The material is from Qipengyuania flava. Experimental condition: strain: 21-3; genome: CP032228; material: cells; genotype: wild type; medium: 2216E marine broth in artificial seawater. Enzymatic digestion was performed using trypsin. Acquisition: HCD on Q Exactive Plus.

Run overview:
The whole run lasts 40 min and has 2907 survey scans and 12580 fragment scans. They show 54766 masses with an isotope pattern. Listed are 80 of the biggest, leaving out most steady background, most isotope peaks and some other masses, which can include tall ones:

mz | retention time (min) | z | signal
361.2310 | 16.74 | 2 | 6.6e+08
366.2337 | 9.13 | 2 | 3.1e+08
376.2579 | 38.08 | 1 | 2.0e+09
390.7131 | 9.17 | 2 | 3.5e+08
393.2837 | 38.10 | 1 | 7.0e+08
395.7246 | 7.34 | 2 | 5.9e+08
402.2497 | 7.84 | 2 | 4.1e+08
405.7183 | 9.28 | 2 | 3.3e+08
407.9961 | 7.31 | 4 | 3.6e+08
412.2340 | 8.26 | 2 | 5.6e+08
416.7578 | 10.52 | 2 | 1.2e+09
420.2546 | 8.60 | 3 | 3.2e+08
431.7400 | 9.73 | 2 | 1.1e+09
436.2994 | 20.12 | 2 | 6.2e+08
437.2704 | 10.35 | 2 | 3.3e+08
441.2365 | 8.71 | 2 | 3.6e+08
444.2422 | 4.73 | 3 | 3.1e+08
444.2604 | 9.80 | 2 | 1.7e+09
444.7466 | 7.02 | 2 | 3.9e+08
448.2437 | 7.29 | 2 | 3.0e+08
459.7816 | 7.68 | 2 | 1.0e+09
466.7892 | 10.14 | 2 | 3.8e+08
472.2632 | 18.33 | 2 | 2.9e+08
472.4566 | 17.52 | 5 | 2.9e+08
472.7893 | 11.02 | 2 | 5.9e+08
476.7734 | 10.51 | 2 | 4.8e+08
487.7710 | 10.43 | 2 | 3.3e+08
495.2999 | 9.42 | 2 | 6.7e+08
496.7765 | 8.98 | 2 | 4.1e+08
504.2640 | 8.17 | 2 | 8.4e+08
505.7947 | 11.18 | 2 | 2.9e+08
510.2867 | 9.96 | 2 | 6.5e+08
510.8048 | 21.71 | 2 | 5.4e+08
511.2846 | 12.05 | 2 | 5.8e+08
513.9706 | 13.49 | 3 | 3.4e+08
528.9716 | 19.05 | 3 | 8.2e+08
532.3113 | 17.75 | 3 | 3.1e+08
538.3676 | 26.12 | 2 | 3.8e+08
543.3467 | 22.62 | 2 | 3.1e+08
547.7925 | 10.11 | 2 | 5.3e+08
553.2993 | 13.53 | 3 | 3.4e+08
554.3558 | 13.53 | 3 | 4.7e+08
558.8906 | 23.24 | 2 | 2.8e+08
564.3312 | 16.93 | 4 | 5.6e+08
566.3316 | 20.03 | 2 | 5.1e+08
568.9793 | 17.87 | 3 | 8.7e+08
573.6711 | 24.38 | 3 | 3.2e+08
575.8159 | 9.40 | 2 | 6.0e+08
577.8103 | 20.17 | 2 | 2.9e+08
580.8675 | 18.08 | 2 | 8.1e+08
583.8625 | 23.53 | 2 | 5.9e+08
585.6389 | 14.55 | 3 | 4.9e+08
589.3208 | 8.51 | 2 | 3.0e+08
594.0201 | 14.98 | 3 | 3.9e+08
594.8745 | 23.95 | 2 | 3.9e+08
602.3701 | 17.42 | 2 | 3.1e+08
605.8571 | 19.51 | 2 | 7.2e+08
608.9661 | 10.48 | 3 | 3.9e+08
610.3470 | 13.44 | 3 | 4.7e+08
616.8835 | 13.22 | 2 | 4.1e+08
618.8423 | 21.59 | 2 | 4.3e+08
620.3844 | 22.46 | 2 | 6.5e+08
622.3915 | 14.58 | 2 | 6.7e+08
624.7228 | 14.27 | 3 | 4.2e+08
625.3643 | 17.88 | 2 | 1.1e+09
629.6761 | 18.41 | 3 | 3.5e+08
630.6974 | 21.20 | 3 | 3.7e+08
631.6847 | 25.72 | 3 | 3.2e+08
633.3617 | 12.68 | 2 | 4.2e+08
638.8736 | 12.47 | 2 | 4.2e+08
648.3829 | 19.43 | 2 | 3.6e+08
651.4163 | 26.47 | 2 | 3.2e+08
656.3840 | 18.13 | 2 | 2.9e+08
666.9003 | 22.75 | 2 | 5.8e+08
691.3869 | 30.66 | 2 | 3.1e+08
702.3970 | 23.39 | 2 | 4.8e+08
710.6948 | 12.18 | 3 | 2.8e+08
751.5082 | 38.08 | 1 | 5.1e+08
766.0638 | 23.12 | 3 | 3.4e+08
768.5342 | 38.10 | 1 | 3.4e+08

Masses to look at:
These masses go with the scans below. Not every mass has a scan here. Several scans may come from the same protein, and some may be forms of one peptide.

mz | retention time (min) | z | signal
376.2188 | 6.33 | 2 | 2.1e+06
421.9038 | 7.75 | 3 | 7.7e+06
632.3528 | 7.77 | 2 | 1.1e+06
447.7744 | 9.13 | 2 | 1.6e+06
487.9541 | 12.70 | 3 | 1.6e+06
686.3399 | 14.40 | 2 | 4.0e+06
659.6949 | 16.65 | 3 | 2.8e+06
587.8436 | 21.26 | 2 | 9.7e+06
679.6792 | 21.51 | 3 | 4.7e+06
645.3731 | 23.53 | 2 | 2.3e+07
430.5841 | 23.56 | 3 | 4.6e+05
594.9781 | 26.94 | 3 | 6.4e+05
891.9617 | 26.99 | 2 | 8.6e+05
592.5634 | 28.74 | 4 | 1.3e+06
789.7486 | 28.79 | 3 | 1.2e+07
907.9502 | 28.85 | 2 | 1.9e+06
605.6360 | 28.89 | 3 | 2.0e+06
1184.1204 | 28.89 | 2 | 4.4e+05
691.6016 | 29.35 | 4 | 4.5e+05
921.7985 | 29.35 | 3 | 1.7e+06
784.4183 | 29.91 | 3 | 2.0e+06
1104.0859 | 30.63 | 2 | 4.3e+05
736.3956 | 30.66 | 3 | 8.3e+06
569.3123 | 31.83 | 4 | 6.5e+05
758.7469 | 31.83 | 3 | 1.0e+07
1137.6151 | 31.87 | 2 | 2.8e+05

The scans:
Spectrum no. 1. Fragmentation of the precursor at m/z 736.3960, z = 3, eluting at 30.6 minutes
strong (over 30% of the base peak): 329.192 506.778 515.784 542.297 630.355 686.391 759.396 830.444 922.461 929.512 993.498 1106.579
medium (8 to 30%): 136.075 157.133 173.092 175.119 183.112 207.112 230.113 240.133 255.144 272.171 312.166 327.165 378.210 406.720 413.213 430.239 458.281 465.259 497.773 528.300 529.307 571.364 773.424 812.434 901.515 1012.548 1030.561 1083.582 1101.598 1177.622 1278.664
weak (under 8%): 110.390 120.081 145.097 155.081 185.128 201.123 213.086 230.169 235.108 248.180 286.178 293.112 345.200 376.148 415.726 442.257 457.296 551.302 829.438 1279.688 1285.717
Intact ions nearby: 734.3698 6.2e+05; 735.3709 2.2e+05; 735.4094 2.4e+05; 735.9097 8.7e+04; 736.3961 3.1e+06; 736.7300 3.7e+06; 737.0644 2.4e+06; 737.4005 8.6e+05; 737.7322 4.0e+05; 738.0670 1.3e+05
Candidate peptides: {"[+229.1629]-DLLDSGVTAIAYETVTGPR": "99%"}
Source protein: Alanine dehydrogenase (ald, A0A3T1CFG3, Qipengyuania flava)
Peak identities: 136.075 imm Y, 145.097 TA-CO internal, 155.081 GP internal, 157.133 AI-CO internal, 173.092 TA internal, 175.119 y1, 183.112 VT-H2O internal, 185.128 AI internal, 201.123 VT internal, 207.112 y4-NH3^2+, 230.169 intact tag, 235.108 AY internal, 255.144 y2-NH3, 272.171 y2, 286.178 TAI internal, 293.112 YE internal, 312.166 y3-NH3, 329.192 y3, 345.200 b1, 413.213 y4-NH3, 430.239 y4, 458.281 b2, 529.307 y5, 571.364 b3, 630.355 y6, 686.391 b4, 759.396 y7, 773.424 b5, 812.434 b6-H2O, 830.444 b6, 901.515 a7, 922.461 y8, 929.512 b7, 993.498 y9, 1012.548 b8-H2O, 1030.561 b8, 1083.582 b9-H2O, 1101.598 b9, 1106.579 y10, 1177.622 y11, 1278.664 y12, 1285.717 b11

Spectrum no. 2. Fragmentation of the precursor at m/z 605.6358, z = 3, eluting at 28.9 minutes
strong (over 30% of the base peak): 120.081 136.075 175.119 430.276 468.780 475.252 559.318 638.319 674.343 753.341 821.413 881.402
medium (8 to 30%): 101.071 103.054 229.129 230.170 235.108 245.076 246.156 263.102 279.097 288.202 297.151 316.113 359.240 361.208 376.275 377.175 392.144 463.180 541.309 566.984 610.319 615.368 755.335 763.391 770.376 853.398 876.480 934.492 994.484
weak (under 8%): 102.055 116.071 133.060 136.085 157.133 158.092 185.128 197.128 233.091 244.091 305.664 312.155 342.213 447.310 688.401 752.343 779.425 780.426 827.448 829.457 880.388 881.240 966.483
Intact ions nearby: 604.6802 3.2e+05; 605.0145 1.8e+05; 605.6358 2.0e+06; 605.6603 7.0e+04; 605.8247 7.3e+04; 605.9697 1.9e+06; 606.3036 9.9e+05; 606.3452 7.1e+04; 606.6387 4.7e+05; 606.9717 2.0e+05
Candidate peptides: {"[+229.1629]-MNYDQIFDEAIAR": "99%"}
Source protein: 5-aminolevulinate synthase (hemA, A0A3T1CK24, Qipengyuania flava)
Peak identities: 101.071 imm Q, 102.055 imm E, 120.081 imm F, 136.075 imm Y, 157.133 AI-CO internal, 158.092 y1-NH3, 175.119 y1, 185.128 AI internal, 229.129 y2-NH3, 230.170 intact tag, 235.108 FD-CO internal, 244.091 DQ internal, 245.076 DE internal, 246.156 y2, 263.102 FD internal, 279.097 YD internal, 316.113 DEA internal, 342.213 y3-NH3, 359.240 y3, 361.208 b1, 392.144 FDE internal, 430.276 y4, 463.180 FDEA internal, 475.252 b2, 541.309 y5-H2O, 559.318 y5, 610.319 a3, 638.319 b3, 674.343 y6, 753.341 b4, 821.413 y7, 881.402 b5, 934.492 y8, 966.483 a6, 994.484 b6

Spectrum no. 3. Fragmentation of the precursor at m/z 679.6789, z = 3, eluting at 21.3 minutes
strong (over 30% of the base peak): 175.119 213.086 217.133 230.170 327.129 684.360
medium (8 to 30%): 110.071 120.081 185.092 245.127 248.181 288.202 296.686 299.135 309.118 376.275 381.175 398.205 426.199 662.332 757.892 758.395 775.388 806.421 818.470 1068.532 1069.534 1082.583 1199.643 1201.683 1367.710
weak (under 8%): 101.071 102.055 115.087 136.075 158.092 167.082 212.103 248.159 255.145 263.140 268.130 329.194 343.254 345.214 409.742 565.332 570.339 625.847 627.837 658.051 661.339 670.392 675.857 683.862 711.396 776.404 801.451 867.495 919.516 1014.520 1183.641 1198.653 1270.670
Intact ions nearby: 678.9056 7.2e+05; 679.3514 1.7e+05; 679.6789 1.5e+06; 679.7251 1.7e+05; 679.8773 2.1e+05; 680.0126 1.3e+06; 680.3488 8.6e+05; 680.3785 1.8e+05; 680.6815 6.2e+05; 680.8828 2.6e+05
Candidate peptides: unidentified

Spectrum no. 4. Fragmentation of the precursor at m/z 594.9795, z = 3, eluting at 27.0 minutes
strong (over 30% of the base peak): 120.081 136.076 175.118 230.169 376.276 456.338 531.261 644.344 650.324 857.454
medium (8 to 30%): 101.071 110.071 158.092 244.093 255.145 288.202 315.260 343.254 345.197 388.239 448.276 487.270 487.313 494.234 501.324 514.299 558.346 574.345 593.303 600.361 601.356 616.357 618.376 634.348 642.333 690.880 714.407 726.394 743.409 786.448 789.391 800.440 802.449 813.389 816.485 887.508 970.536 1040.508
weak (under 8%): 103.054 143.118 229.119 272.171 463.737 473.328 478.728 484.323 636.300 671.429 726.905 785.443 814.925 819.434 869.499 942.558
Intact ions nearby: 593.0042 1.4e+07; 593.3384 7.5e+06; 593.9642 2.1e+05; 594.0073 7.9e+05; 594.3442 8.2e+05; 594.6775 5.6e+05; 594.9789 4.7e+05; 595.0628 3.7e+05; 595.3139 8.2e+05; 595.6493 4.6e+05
Candidate peptides: {"[+229.1629]-DGELVGGLYGVGFDR": "99%"}
Source protein: Leucyl/phenylalanyl-tRNA--protein transferase (aat, A0A5P6NF64, Qipengyuania flava)
Peak identities: 120.081 imm F, 136.076 imm Y, 158.092 y1-NH3, 175.118 y1, 230.169 intact tag, 345.197 b1, 463.737 y8^2+, 494.234 y4, 531.261 b3, 593.303 y5, 644.344 b4, 650.324 y6, 743.409 b5, 800.440 b6, 813.389 y7, 857.454 b7, 970.536 b8, 1040.508 y10

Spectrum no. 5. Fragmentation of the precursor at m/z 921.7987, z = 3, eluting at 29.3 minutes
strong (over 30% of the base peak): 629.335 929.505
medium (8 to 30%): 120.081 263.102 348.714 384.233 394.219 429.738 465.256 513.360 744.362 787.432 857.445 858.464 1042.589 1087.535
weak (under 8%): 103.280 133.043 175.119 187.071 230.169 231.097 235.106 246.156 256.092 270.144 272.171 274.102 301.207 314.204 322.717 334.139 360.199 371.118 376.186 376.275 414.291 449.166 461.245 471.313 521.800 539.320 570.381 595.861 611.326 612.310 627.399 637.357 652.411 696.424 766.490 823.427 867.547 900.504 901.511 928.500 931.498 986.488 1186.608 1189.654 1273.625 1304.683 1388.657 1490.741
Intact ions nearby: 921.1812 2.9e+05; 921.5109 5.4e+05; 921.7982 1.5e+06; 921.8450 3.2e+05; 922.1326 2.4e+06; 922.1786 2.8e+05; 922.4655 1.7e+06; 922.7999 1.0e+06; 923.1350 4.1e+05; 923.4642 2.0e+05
Candidate peptides: {"[+229.1629]-ALVNC[+57.0215]AAIFDADSVTELDPATNAR": "99%"}
Source protein: SDR family oxidoreductase (D0Y83_12630, A0A5P6NDA6, Qipengyuania flava)
Peak identities: 120.081 imm F, 133.043 imm C(cam), 175.119 y1, 187.071 DA internal, 230.169 intact tag, 231.097 TE internal, 235.106 FD-CO internal, 246.156 y2, 256.092 ADS-H2O internal, 263.102 FD internal, 270.144 PAT internal, 274.102 ADS internal, 301.207 b1, 334.139 FDA internal, 360.199 y3, 376.186 IFD internal, 414.291 b2, 449.166 FDAD internal, 461.245 y4, 513.360 b3, 611.326 y6-H2O, 612.310 y6-NH3, 627.399 b4, 629.335 y6, 744.362 y7, 787.432 b5, 857.445 y8, 858.464 b6, 901.511 a7, 929.505 b7, 986.488 y9, 1042.589 b8, 1087.535 y10, 1186.608 y11, 1189.654 b9, 1273.625 y12, 1304.683 b10, 1388.657 y13, 1490.741 b12

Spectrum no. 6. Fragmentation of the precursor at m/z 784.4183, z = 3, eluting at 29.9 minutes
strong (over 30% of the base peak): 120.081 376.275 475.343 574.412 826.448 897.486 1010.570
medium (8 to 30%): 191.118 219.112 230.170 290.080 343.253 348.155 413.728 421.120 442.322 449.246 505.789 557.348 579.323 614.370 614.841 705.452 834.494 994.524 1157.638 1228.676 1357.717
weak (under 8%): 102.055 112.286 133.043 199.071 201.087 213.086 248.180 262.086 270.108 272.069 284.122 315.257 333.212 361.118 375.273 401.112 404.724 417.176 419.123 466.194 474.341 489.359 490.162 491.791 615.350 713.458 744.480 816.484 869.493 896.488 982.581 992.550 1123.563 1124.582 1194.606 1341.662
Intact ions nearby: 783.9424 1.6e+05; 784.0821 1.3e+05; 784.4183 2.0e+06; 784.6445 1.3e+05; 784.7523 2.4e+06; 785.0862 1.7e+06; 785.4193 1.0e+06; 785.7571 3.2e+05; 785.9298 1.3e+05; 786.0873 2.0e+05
Candidate peptides: {"[+229.1629]-IVDGPDAIFAEC[+57.0215]EMVVK[+229.1629]": "99%"}
Source protein: Alanine dehydrogenase (ald, A0A3T1CFG3, Qipengyuania flava)
Peak identities: 102.055 imm E, 120.081 imm F, 133.043 imm C(cam), 191.118 FA-CO internal, 201.087 AE internal, 213.086 PD internal, 219.112 FA internal, 230.170 intact tag, 262.086 EC[+57.0215]-CO internal, 270.108 DGP internal, 272.069 EC[+57.0215]-H2O internal, 284.122 PDA internal, 290.080 EC[+57.0215] internal, 315.257 a1, 343.253 b1, 348.155 FAE internal, 361.118 AEC[+57.0215] internal, 376.275 y1, 401.112 EC[+57.0215]E-H2O internal, 419.123 EC[+57.0215]E internal, 421.120 C[+57.0215]EM internal, 442.322 b2, 475.343 y2, 490.162 AEC[+57.0215]E internal, 557.348 b3, 574.412 y3, 614.370 b4, 705.452 y4, 816.484 y5-H2O, 826.448 b6, 834.494 y5, 869.493 a7, 897.486 b7, 982.581 a8, 992.550 b8-H2O, 994.524 y6, 1010.570 b8, 1123.563 y7, 1157.638 b9, 1194.606 y8, 1228.676 b10, 1341.662 y9, 1357.717 b11

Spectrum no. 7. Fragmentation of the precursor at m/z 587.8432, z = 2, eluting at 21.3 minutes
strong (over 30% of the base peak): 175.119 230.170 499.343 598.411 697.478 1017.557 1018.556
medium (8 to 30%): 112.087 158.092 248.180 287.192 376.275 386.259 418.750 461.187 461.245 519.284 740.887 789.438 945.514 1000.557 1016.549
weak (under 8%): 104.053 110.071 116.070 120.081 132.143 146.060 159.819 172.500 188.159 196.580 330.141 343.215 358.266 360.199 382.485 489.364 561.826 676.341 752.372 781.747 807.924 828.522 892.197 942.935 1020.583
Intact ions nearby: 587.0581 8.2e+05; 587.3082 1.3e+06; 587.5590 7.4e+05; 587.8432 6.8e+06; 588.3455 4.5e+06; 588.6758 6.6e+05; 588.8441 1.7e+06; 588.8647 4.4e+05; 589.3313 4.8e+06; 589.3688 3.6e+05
Candidate peptides: {"[+229.1629]-GVLVVMGDR": "99%"}
Source protein: L-asparaginase (EKJ_11330, A0A3T1CH28, Qipengyuania flava)
Peak identities: 104.053 imm M, 112.087 imm R-NH3, 158.092 y1-NH3, 175.119 y1, 230.170 intact tag, 287.192 b1, 330.141 y3-NH3, 358.266 a2, 386.259 b2, 461.187 y4-NH3, 499.343 b3, 598.411 b4, 676.341 y6, 697.478 b5, 789.438 y7, 828.522 b6, 1000.557 b8

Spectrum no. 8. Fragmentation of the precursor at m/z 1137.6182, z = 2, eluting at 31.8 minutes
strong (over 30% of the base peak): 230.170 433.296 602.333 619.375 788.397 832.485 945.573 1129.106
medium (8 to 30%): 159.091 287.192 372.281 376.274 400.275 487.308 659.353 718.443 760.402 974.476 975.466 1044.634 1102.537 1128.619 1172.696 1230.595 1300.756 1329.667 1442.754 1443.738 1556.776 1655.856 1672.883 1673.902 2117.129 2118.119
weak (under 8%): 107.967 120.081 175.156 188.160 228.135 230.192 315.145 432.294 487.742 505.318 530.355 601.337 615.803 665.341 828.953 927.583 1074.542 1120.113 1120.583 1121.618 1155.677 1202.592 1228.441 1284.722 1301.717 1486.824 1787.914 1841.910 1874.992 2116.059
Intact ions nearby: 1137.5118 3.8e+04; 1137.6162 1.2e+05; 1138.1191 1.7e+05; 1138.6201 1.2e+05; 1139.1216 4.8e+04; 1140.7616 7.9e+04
Candidate peptides: {"[+229.1629]-GLSDGEWQQVLNVWGK[+229.1629]": "99%"}
Source protein: Myoglobin (MB, P68082, Equus caballus), a common contaminant
Peak identities: 159.091 imm W, 228.135 QV internal, 230.170 intact tag, 287.192 b1, 315.145 WQ internal, 372.281 a2, 376.274 y1, 400.275 b2, 433.296 y2, 487.308 b3, 602.333 b4, 619.375 y3, 659.353 b5, 718.443 y4, 760.402 a6, 788.397 b6, 832.485 y5, 945.573 y6, 974.476 b7, 1044.634 y7, 1074.542 a8, 1102.537 b8, 1128.619 p-H2O^2+, 1129.106 p-NH3^2+, 1155.677 y8-NH3, 1172.696 y8, 1202.592 a9, 1230.595 b9, 1300.756 y9, 1329.667 b10, 1442.754 b11, 1486.824 y10, 1556.776 b12, 1655.856 b13, 1672.883 y12, 1787.914 y13

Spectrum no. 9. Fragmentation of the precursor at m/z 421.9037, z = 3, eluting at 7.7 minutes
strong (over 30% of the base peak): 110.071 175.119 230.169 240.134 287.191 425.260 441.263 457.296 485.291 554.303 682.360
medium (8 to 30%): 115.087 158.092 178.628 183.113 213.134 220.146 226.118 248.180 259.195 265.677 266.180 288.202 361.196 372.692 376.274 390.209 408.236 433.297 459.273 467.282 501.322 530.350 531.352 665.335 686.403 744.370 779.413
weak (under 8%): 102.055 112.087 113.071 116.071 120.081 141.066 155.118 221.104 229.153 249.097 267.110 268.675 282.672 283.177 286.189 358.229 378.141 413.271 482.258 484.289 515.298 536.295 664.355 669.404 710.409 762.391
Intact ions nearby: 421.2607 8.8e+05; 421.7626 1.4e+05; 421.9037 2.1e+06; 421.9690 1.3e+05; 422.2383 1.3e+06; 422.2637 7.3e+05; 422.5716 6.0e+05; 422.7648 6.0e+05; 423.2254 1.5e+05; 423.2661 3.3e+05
Candidate peptides: {"[+229.1629]-GPTPQEHLR": "99%"}
Source protein: GNAT family N-acetyltransferase (D0Y83_07825, A0A5P6NB64, Qipengyuania flava)
Peak identities: 102.055 imm E, 110.071 imm H, 112.087 imm R-NH3, 158.092 y1-NH3, 175.119 y1, 213.134 y3^2+, 226.118 PQ internal, 230.169 intact tag, 249.097 EH-H2O internal, 259.195 a1, 267.110 EH internal, 287.191 b1, 288.202 y2, 390.209 y6^2+, 408.236 y3-NH3, 425.260 y3, 457.296 a3, 467.282 b3-H2O, 485.291 b3, 536.295 y4-H2O, 554.303 y4, 664.355 y5-H2O, 665.335 y5-NH3, 682.360 y5, 762.391 y6-NH3, 779.413 y6

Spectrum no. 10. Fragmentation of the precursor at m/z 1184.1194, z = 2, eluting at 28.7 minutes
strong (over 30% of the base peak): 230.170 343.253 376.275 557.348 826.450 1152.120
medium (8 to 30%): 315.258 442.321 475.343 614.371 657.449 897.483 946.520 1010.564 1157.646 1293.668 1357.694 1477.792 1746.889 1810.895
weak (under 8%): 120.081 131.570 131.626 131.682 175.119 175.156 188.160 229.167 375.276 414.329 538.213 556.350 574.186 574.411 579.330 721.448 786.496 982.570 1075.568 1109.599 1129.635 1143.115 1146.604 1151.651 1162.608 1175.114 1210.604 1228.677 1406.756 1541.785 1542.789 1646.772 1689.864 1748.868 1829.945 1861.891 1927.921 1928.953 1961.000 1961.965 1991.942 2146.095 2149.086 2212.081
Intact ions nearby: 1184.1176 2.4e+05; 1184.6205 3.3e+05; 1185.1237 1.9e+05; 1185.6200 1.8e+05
Compared with scan 6, this peptide measures about 15.99 Da heavier. Shared peaks include scan 6's b6, b7, b8, b9, b10, y1, y2 and y3. Shifted by that mass: scan 6's y4 to 721.448, y8 to 1210.604.
Candidate peptides: {"[+229.1629]-IVDGPDAIFAEC[+57.0215]EM[+15.9949]VVK[+229.1629]": "99%"}
Source protein: Alanine dehydrogenase (ald, A0A3T1CFG3, Qipengyuania flava)
Peak identities: 120.081 imm F, 230.170 intact tag, 315.258 a1, 343.253 b1, 376.275 y1, 414.329 a2, 442.321 b2, 475.343 y2, 557.348 b3, 574.411 y3, 614.371 b4, 657.449 y4-CH4SO, 721.448 y4, 826.450 b6, 897.483 b7, 946.520 y6-CH4SO, 982.570 a8, 1010.564 b8, 1075.568 y7-CH4SO, 1129.635 a9, 1146.604 y8-CH4SO, 1152.120 p-CH4SO^2+, 1157.646 b9, 1175.114 p-H2O^2+, 1210.604 y8, 1228.677 b10, 1293.668 y9-CH4SO, 1406.756 y10-CH4SO, 1477.792 y11-CH4SO, 1541.785 y11, 1542.789 y11 isotope, 1646.772 b13, 1689.864 y13-CH4SO, 1746.889 y14-CH4SO, 1810.895 y14, 1991.942 b16

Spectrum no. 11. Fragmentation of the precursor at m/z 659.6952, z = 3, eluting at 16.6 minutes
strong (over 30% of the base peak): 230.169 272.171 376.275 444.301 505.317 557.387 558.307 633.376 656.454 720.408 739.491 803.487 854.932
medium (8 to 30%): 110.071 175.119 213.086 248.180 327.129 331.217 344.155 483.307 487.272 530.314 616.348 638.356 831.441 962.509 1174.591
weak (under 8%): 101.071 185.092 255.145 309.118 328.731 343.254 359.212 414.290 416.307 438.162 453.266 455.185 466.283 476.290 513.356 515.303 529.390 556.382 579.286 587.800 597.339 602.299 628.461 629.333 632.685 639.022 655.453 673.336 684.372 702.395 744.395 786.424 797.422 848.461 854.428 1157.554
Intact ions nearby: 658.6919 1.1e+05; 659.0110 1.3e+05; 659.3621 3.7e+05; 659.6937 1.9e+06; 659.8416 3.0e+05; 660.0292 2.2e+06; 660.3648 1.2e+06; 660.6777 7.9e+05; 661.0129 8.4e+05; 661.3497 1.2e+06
Candidate peptides: {"[+229.1629]-TIIVM[+15.9949]PDNQSQEK[+229.1629]": "99%"}
Source protein: Cysteine synthase A (cysK_1, A0A3T1CH16, Qipengyuania flava)
Peak identities: 101.071 imm Q, 185.092 PD-CO internal, 213.086 PD internal, 230.169 intact tag, 327.129 PDN internal, 331.217 b1, 344.155 QSQ internal, 376.275 y1, 416.307 a2, 444.301 b2, 455.185 PDNQ internal, 505.317 y2, 529.390 a3, 557.387 b3, 579.286 y8-NH3^2+, 587.800 y8^2+, 616.348 y3-NH3, 628.461 a4, 633.376 y3, 656.454 b4, 702.395 y4-H2O, 720.408 y4, 739.491 b5-CH4SO, 803.487 b5, 831.441 y5-NH3, 848.461 y5, 962.509 y6, 1157.554 y8-NH3, 1174.591 y8

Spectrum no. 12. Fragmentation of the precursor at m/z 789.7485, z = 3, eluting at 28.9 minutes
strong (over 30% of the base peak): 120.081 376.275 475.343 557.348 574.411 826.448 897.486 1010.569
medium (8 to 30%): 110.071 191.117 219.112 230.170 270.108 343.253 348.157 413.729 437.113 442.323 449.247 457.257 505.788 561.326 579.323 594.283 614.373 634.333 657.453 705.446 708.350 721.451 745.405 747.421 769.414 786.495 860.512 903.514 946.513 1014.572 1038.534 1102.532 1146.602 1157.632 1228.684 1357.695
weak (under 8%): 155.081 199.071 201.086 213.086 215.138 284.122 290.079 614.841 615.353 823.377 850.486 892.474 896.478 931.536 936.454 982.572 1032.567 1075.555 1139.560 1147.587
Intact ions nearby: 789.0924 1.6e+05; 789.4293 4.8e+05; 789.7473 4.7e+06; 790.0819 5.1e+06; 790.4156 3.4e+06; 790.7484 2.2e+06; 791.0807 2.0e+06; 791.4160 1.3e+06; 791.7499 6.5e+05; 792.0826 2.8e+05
Same neutral mass as scan 10, in a different charge state and at about the same time. The peaks in common include that scan's b7, b8, b9, b10, y1, y2, y3 and y4.
Candidate peptides: {"[+229.1629]-IVDGPDAIFAEC[+57.0215]EM[+15.9949]VVK[+229.1629]": "99%"}
Source protein: Alanine dehydrogenase (ald, A0A3T1CFG3, Qipengyuania flava)
Peak identities: 120.081 imm F, 155.081 GP internal, 191.117 FA-CO internal, 201.086 AE internal, 213.086 PD internal, 219.112 FA internal, 230.170 intact tag, 270.108 DGP internal, 284.122 PDA internal, 290.079 EC[+57.0215] internal, 343.253 b1, 348.157 FAE internal, 376.275 y1, 437.113 C[+57.0215]EM[+15.9949] internal, 442.323 b2, 475.343 y2, 557.348 b3, 574.411 y3, 614.373 b4, 721.451 y4, 786.495 y5-CH4SO, 826.448 b6, 850.486 y5, 897.486 b7, 982.572 a8, 1010.569 b8, 1139.560 y7, 1146.602 y8-CH4SO, 1157.632 b9, 1228.684 b10

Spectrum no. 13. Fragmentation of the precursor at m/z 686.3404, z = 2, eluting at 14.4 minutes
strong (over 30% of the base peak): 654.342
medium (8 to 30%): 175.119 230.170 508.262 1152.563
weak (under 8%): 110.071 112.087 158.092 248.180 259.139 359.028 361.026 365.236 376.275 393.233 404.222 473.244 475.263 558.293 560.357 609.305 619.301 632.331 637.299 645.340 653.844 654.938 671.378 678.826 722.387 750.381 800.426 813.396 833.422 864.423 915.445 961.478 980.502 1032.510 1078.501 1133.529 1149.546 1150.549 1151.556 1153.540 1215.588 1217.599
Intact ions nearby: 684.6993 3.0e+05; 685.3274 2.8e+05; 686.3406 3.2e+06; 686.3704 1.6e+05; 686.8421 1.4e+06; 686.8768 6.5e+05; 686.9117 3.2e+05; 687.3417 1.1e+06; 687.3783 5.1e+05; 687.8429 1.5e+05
Candidate peptides: {"[+229.1629]-YDELM[+15.9949]AGATR": "99%"}
Source protein: Undecaprenyl-diphosphatase (uppP, A0A5P6N978, Qipengyuania flava)
Peak identities: 112.087 imm R-NH3, 158.092 y1-NH3, 175.119 y1, 230.170 intact tag, 259.139 y2-NH3, 365.236 a1, 393.233 b1, 404.222 y4, 475.263 y5, 508.262 b2, 609.305 a3, 619.301 b3-H2O, 637.299 b3, 654.342 p-CH4SO^2+, 671.378 y7-CH4SO, 722.387 a4, 750.381 b4, 800.426 y8-CH4SO, 833.422 b5-CH4SO, 864.423 y8, 915.445 y9-CH4SO, 961.478 b7-CH4SO, 1078.501 b8-H2O

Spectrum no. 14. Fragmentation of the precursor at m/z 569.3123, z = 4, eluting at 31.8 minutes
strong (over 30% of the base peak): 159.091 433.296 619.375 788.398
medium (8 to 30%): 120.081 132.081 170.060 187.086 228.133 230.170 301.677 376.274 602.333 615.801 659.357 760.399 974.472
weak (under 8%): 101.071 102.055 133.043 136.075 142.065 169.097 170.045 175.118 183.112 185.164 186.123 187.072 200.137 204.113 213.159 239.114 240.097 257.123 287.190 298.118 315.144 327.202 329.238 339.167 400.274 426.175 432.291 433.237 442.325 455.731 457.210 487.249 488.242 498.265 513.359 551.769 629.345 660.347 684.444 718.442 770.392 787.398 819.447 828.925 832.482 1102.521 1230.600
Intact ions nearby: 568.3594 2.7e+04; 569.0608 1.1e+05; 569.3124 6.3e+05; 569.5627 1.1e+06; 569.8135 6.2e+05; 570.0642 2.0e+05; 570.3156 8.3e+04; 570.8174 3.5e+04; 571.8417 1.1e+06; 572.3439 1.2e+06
The same neutral mass as scan 8, at another charge and at about the same time. The peaks in common include that scan's b7, b8, b9, y1, y2, y3, y4 and y5.
Candidate peptides: {"[+229.1629]-GLSDGEWQQVLNVWGK[+229.1629]": "99%"}
Source protein: Myoglobin (MB, P68082, Equus caballus), a common contaminant
Peak identities: 101.071 imm Q, 102.055 imm E, 159.091 imm W, 185.164 VL-CO internal, 187.072 GE internal, 200.137 QV-CO internal, 213.159 VL internal, 228.133 QV internal, 230.170 intact tag, 257.123 QQ internal, 287.190 b1, 301.677 y3-NH3^2+, 315.144 WQ internal, 327.202 VLN internal, 376.274 y1, 400.274 b2, 433.296 y2, 602.333 b4, 619.375 y3, 659.357 b5, 718.442 y4, 760.399 a6, 770.392 b6-H2O, 788.398 b6, 832.482 y5, 974.472 b7, 1102.521 b8, 1230.600 b9

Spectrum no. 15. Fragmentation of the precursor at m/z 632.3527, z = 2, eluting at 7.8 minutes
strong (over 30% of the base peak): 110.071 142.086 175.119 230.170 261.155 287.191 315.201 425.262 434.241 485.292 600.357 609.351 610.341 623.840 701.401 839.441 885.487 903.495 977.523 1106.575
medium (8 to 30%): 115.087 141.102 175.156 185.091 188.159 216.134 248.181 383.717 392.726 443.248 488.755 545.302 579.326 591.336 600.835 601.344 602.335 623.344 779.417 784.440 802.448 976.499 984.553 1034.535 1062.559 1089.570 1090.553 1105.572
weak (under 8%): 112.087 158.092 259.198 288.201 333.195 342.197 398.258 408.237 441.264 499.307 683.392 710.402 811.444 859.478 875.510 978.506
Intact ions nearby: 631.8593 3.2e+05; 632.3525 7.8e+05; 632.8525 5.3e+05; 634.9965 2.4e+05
Same neutral mass as scan 9, in a different charge state and at about the same time. The peaks in common include that scan's b1, b3, y1, y2, y3 and y6.
Candidate peptides: {"[+229.1629]-GPTPQEHLR": "99%"}
Source protein: GNAT family N-acetyltransferase (D0Y83_07825, A0A5P6NB64, Qipengyuania flava)
Peak identities: 110.071 imm H, 112.087 imm R-NH3, 158.092 y1-NH3, 175.119 y1, 230.170 intact tag, 259.198 a1, 287.191 b1, 288.201 y2, 408.237 y3-NH3, 425.262 y3, 485.292 b3, 488.755 b7^2+, 545.302 b8^2+, 623.344 p-H2O^2+, 623.840 p-NH3^2+, 710.402 b5, 779.417 y6, 811.444 a6, 839.441 b6, 976.499 b7, 977.523 y8, 1089.570 b8

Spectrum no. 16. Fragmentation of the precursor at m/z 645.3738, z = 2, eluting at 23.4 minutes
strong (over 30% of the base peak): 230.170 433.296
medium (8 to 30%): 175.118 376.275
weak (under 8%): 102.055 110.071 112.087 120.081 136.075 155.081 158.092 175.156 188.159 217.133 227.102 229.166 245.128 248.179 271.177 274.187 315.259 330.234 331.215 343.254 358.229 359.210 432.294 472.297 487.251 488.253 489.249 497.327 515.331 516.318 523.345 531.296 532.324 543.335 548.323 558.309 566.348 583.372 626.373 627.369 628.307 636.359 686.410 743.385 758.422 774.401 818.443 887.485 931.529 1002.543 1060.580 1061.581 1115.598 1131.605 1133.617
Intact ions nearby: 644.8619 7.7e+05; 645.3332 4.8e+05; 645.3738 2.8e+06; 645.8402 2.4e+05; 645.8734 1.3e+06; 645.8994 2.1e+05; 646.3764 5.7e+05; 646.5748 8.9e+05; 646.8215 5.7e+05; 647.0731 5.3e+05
Candidate peptides: {"[+229.1629]-ELATNPFLR": "99%"}
Source protein: Hydroxyacylglutathione hydrolase (gloB, A0A3T1CJF0, Qipengyuania flava)
Peak identities: 102.055 imm E, 112.087 imm R-NH3, 120.081 imm F, 158.092 y1-NH3, 175.118 y1, 230.170 intact tag, 271.177 y2-NH3, 331.215 a1, 359.210 b1, 472.297 b2, 515.331 a3, 532.324 y4, 543.335 b3, 626.373 b4-H2O, 636.359 p-H2O^2+, 758.422 b5, 818.443 y7, 931.529 y8, 1002.543 b7

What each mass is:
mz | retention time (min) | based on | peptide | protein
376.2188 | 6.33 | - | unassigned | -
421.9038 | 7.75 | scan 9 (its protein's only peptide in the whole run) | [+229.1629]-GPTPQEHLR | GNAT family N-acetyltransferase (A0A5P6NB64) (rests on one peptide)
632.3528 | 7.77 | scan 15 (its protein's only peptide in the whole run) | [+229.1629]-GPTPQEHLR | GNAT family N-acetyltransferase (A0A5P6NB64) (rests on one peptide)
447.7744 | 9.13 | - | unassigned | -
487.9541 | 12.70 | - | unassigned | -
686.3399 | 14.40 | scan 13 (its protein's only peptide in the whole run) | [+229.1629]-YDELM[+15.9949]AGATR | uppP (rests on one peptide)
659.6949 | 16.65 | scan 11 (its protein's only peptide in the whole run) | [+229.1629]-TIIVM[+15.9949]PDNQSQEK[+229.1629] | Cysteine synthase A (A0A3T1CH16) (rests on one peptide)
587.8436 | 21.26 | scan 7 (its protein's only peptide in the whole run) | [+229.1629]-GVLVVMGDR | L-asparaginase (A0A3T1CH28) (rests on one peptide)
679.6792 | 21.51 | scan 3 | unassigned | -
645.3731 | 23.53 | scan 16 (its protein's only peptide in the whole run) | [+229.1629]-ELATNPFLR | gloB (rests on one peptide)
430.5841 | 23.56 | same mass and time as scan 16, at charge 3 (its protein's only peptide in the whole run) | [+229.1629]-ELATNPFLR | gloB (rests on one peptide)
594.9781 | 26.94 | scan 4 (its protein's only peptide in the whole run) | [+229.1629]-DGELVGGLYGVGFDR | aat (rests on one peptide)
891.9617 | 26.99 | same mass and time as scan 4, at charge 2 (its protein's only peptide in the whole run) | [+229.1629]-DGELVGGLYGVGFDR | aat (rests on one peptide)
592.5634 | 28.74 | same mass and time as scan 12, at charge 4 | [+229.1629]-IVDGPDAIFAEC[+57.0215]EM[+15.9949]VVK[+229.1629] | ald
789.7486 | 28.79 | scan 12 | [+229.1629]-IVDGPDAIFAEC[+57.0215]EM[+15.9949]VVK[+229.1629] | ald
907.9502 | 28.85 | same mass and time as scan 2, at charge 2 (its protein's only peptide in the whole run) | [+229.1629]-MNYDQIFDEAIAR | hemA (rests on one peptide)
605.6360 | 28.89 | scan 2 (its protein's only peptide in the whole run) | [+229.1629]-MNYDQIFDEAIAR | hemA (rests on one peptide)
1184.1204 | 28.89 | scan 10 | [+229.1629]-IVDGPDAIFAEC[+57.0215]EM[+15.9949]VVK[+229.1629] | ald
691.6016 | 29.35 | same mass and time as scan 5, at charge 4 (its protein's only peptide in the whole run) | [+229.1629]-ALVNC[+57.0215]AAIFDADSVTELDPATNAR | SDR family oxidoreductase (A0A5P6NDA6) (rests on one peptide)
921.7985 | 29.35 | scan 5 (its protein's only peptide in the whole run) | [+229.1629]-ALVNC[+57.0215]AAIFDADSVTELDPATNAR | SDR family oxidoreductase (A0A5P6NDA6) (rests on one peptide)
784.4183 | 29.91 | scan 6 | [+229.1629]-IVDGPDAIFAEC[+57.0215]EMVVK[+229.1629] | ald
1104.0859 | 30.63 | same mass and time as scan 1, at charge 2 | [+229.1629]-DLLDSGVTAIAYETVTGPR | ald
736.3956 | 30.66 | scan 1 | [+229.1629]-DLLDSGVTAIAYETVTGPR | ald
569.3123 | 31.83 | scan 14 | [+229.1629]-GLSDGEWQQVLNVWGK[+229.1629] | MB of Equus caballus, a contaminant
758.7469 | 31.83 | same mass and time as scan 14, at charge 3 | [+229.1629]-GLSDGEWQQVLNVWGK[+229.1629] | MB of Equus caballus, a contaminant
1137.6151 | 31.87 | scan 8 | [+229.1629]-GLSDGEWQQVLNVWGK[+229.1629] | MB of Equus caballus, a contaminant

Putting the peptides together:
- Scans 1, 6, 10 and 12: 2 peptides of Alanine dehydrogenase (ald, A0A3T1CFG3, Qipengyuania flava). These scans cover residues 57-73 and 106-124 of its 371 residues.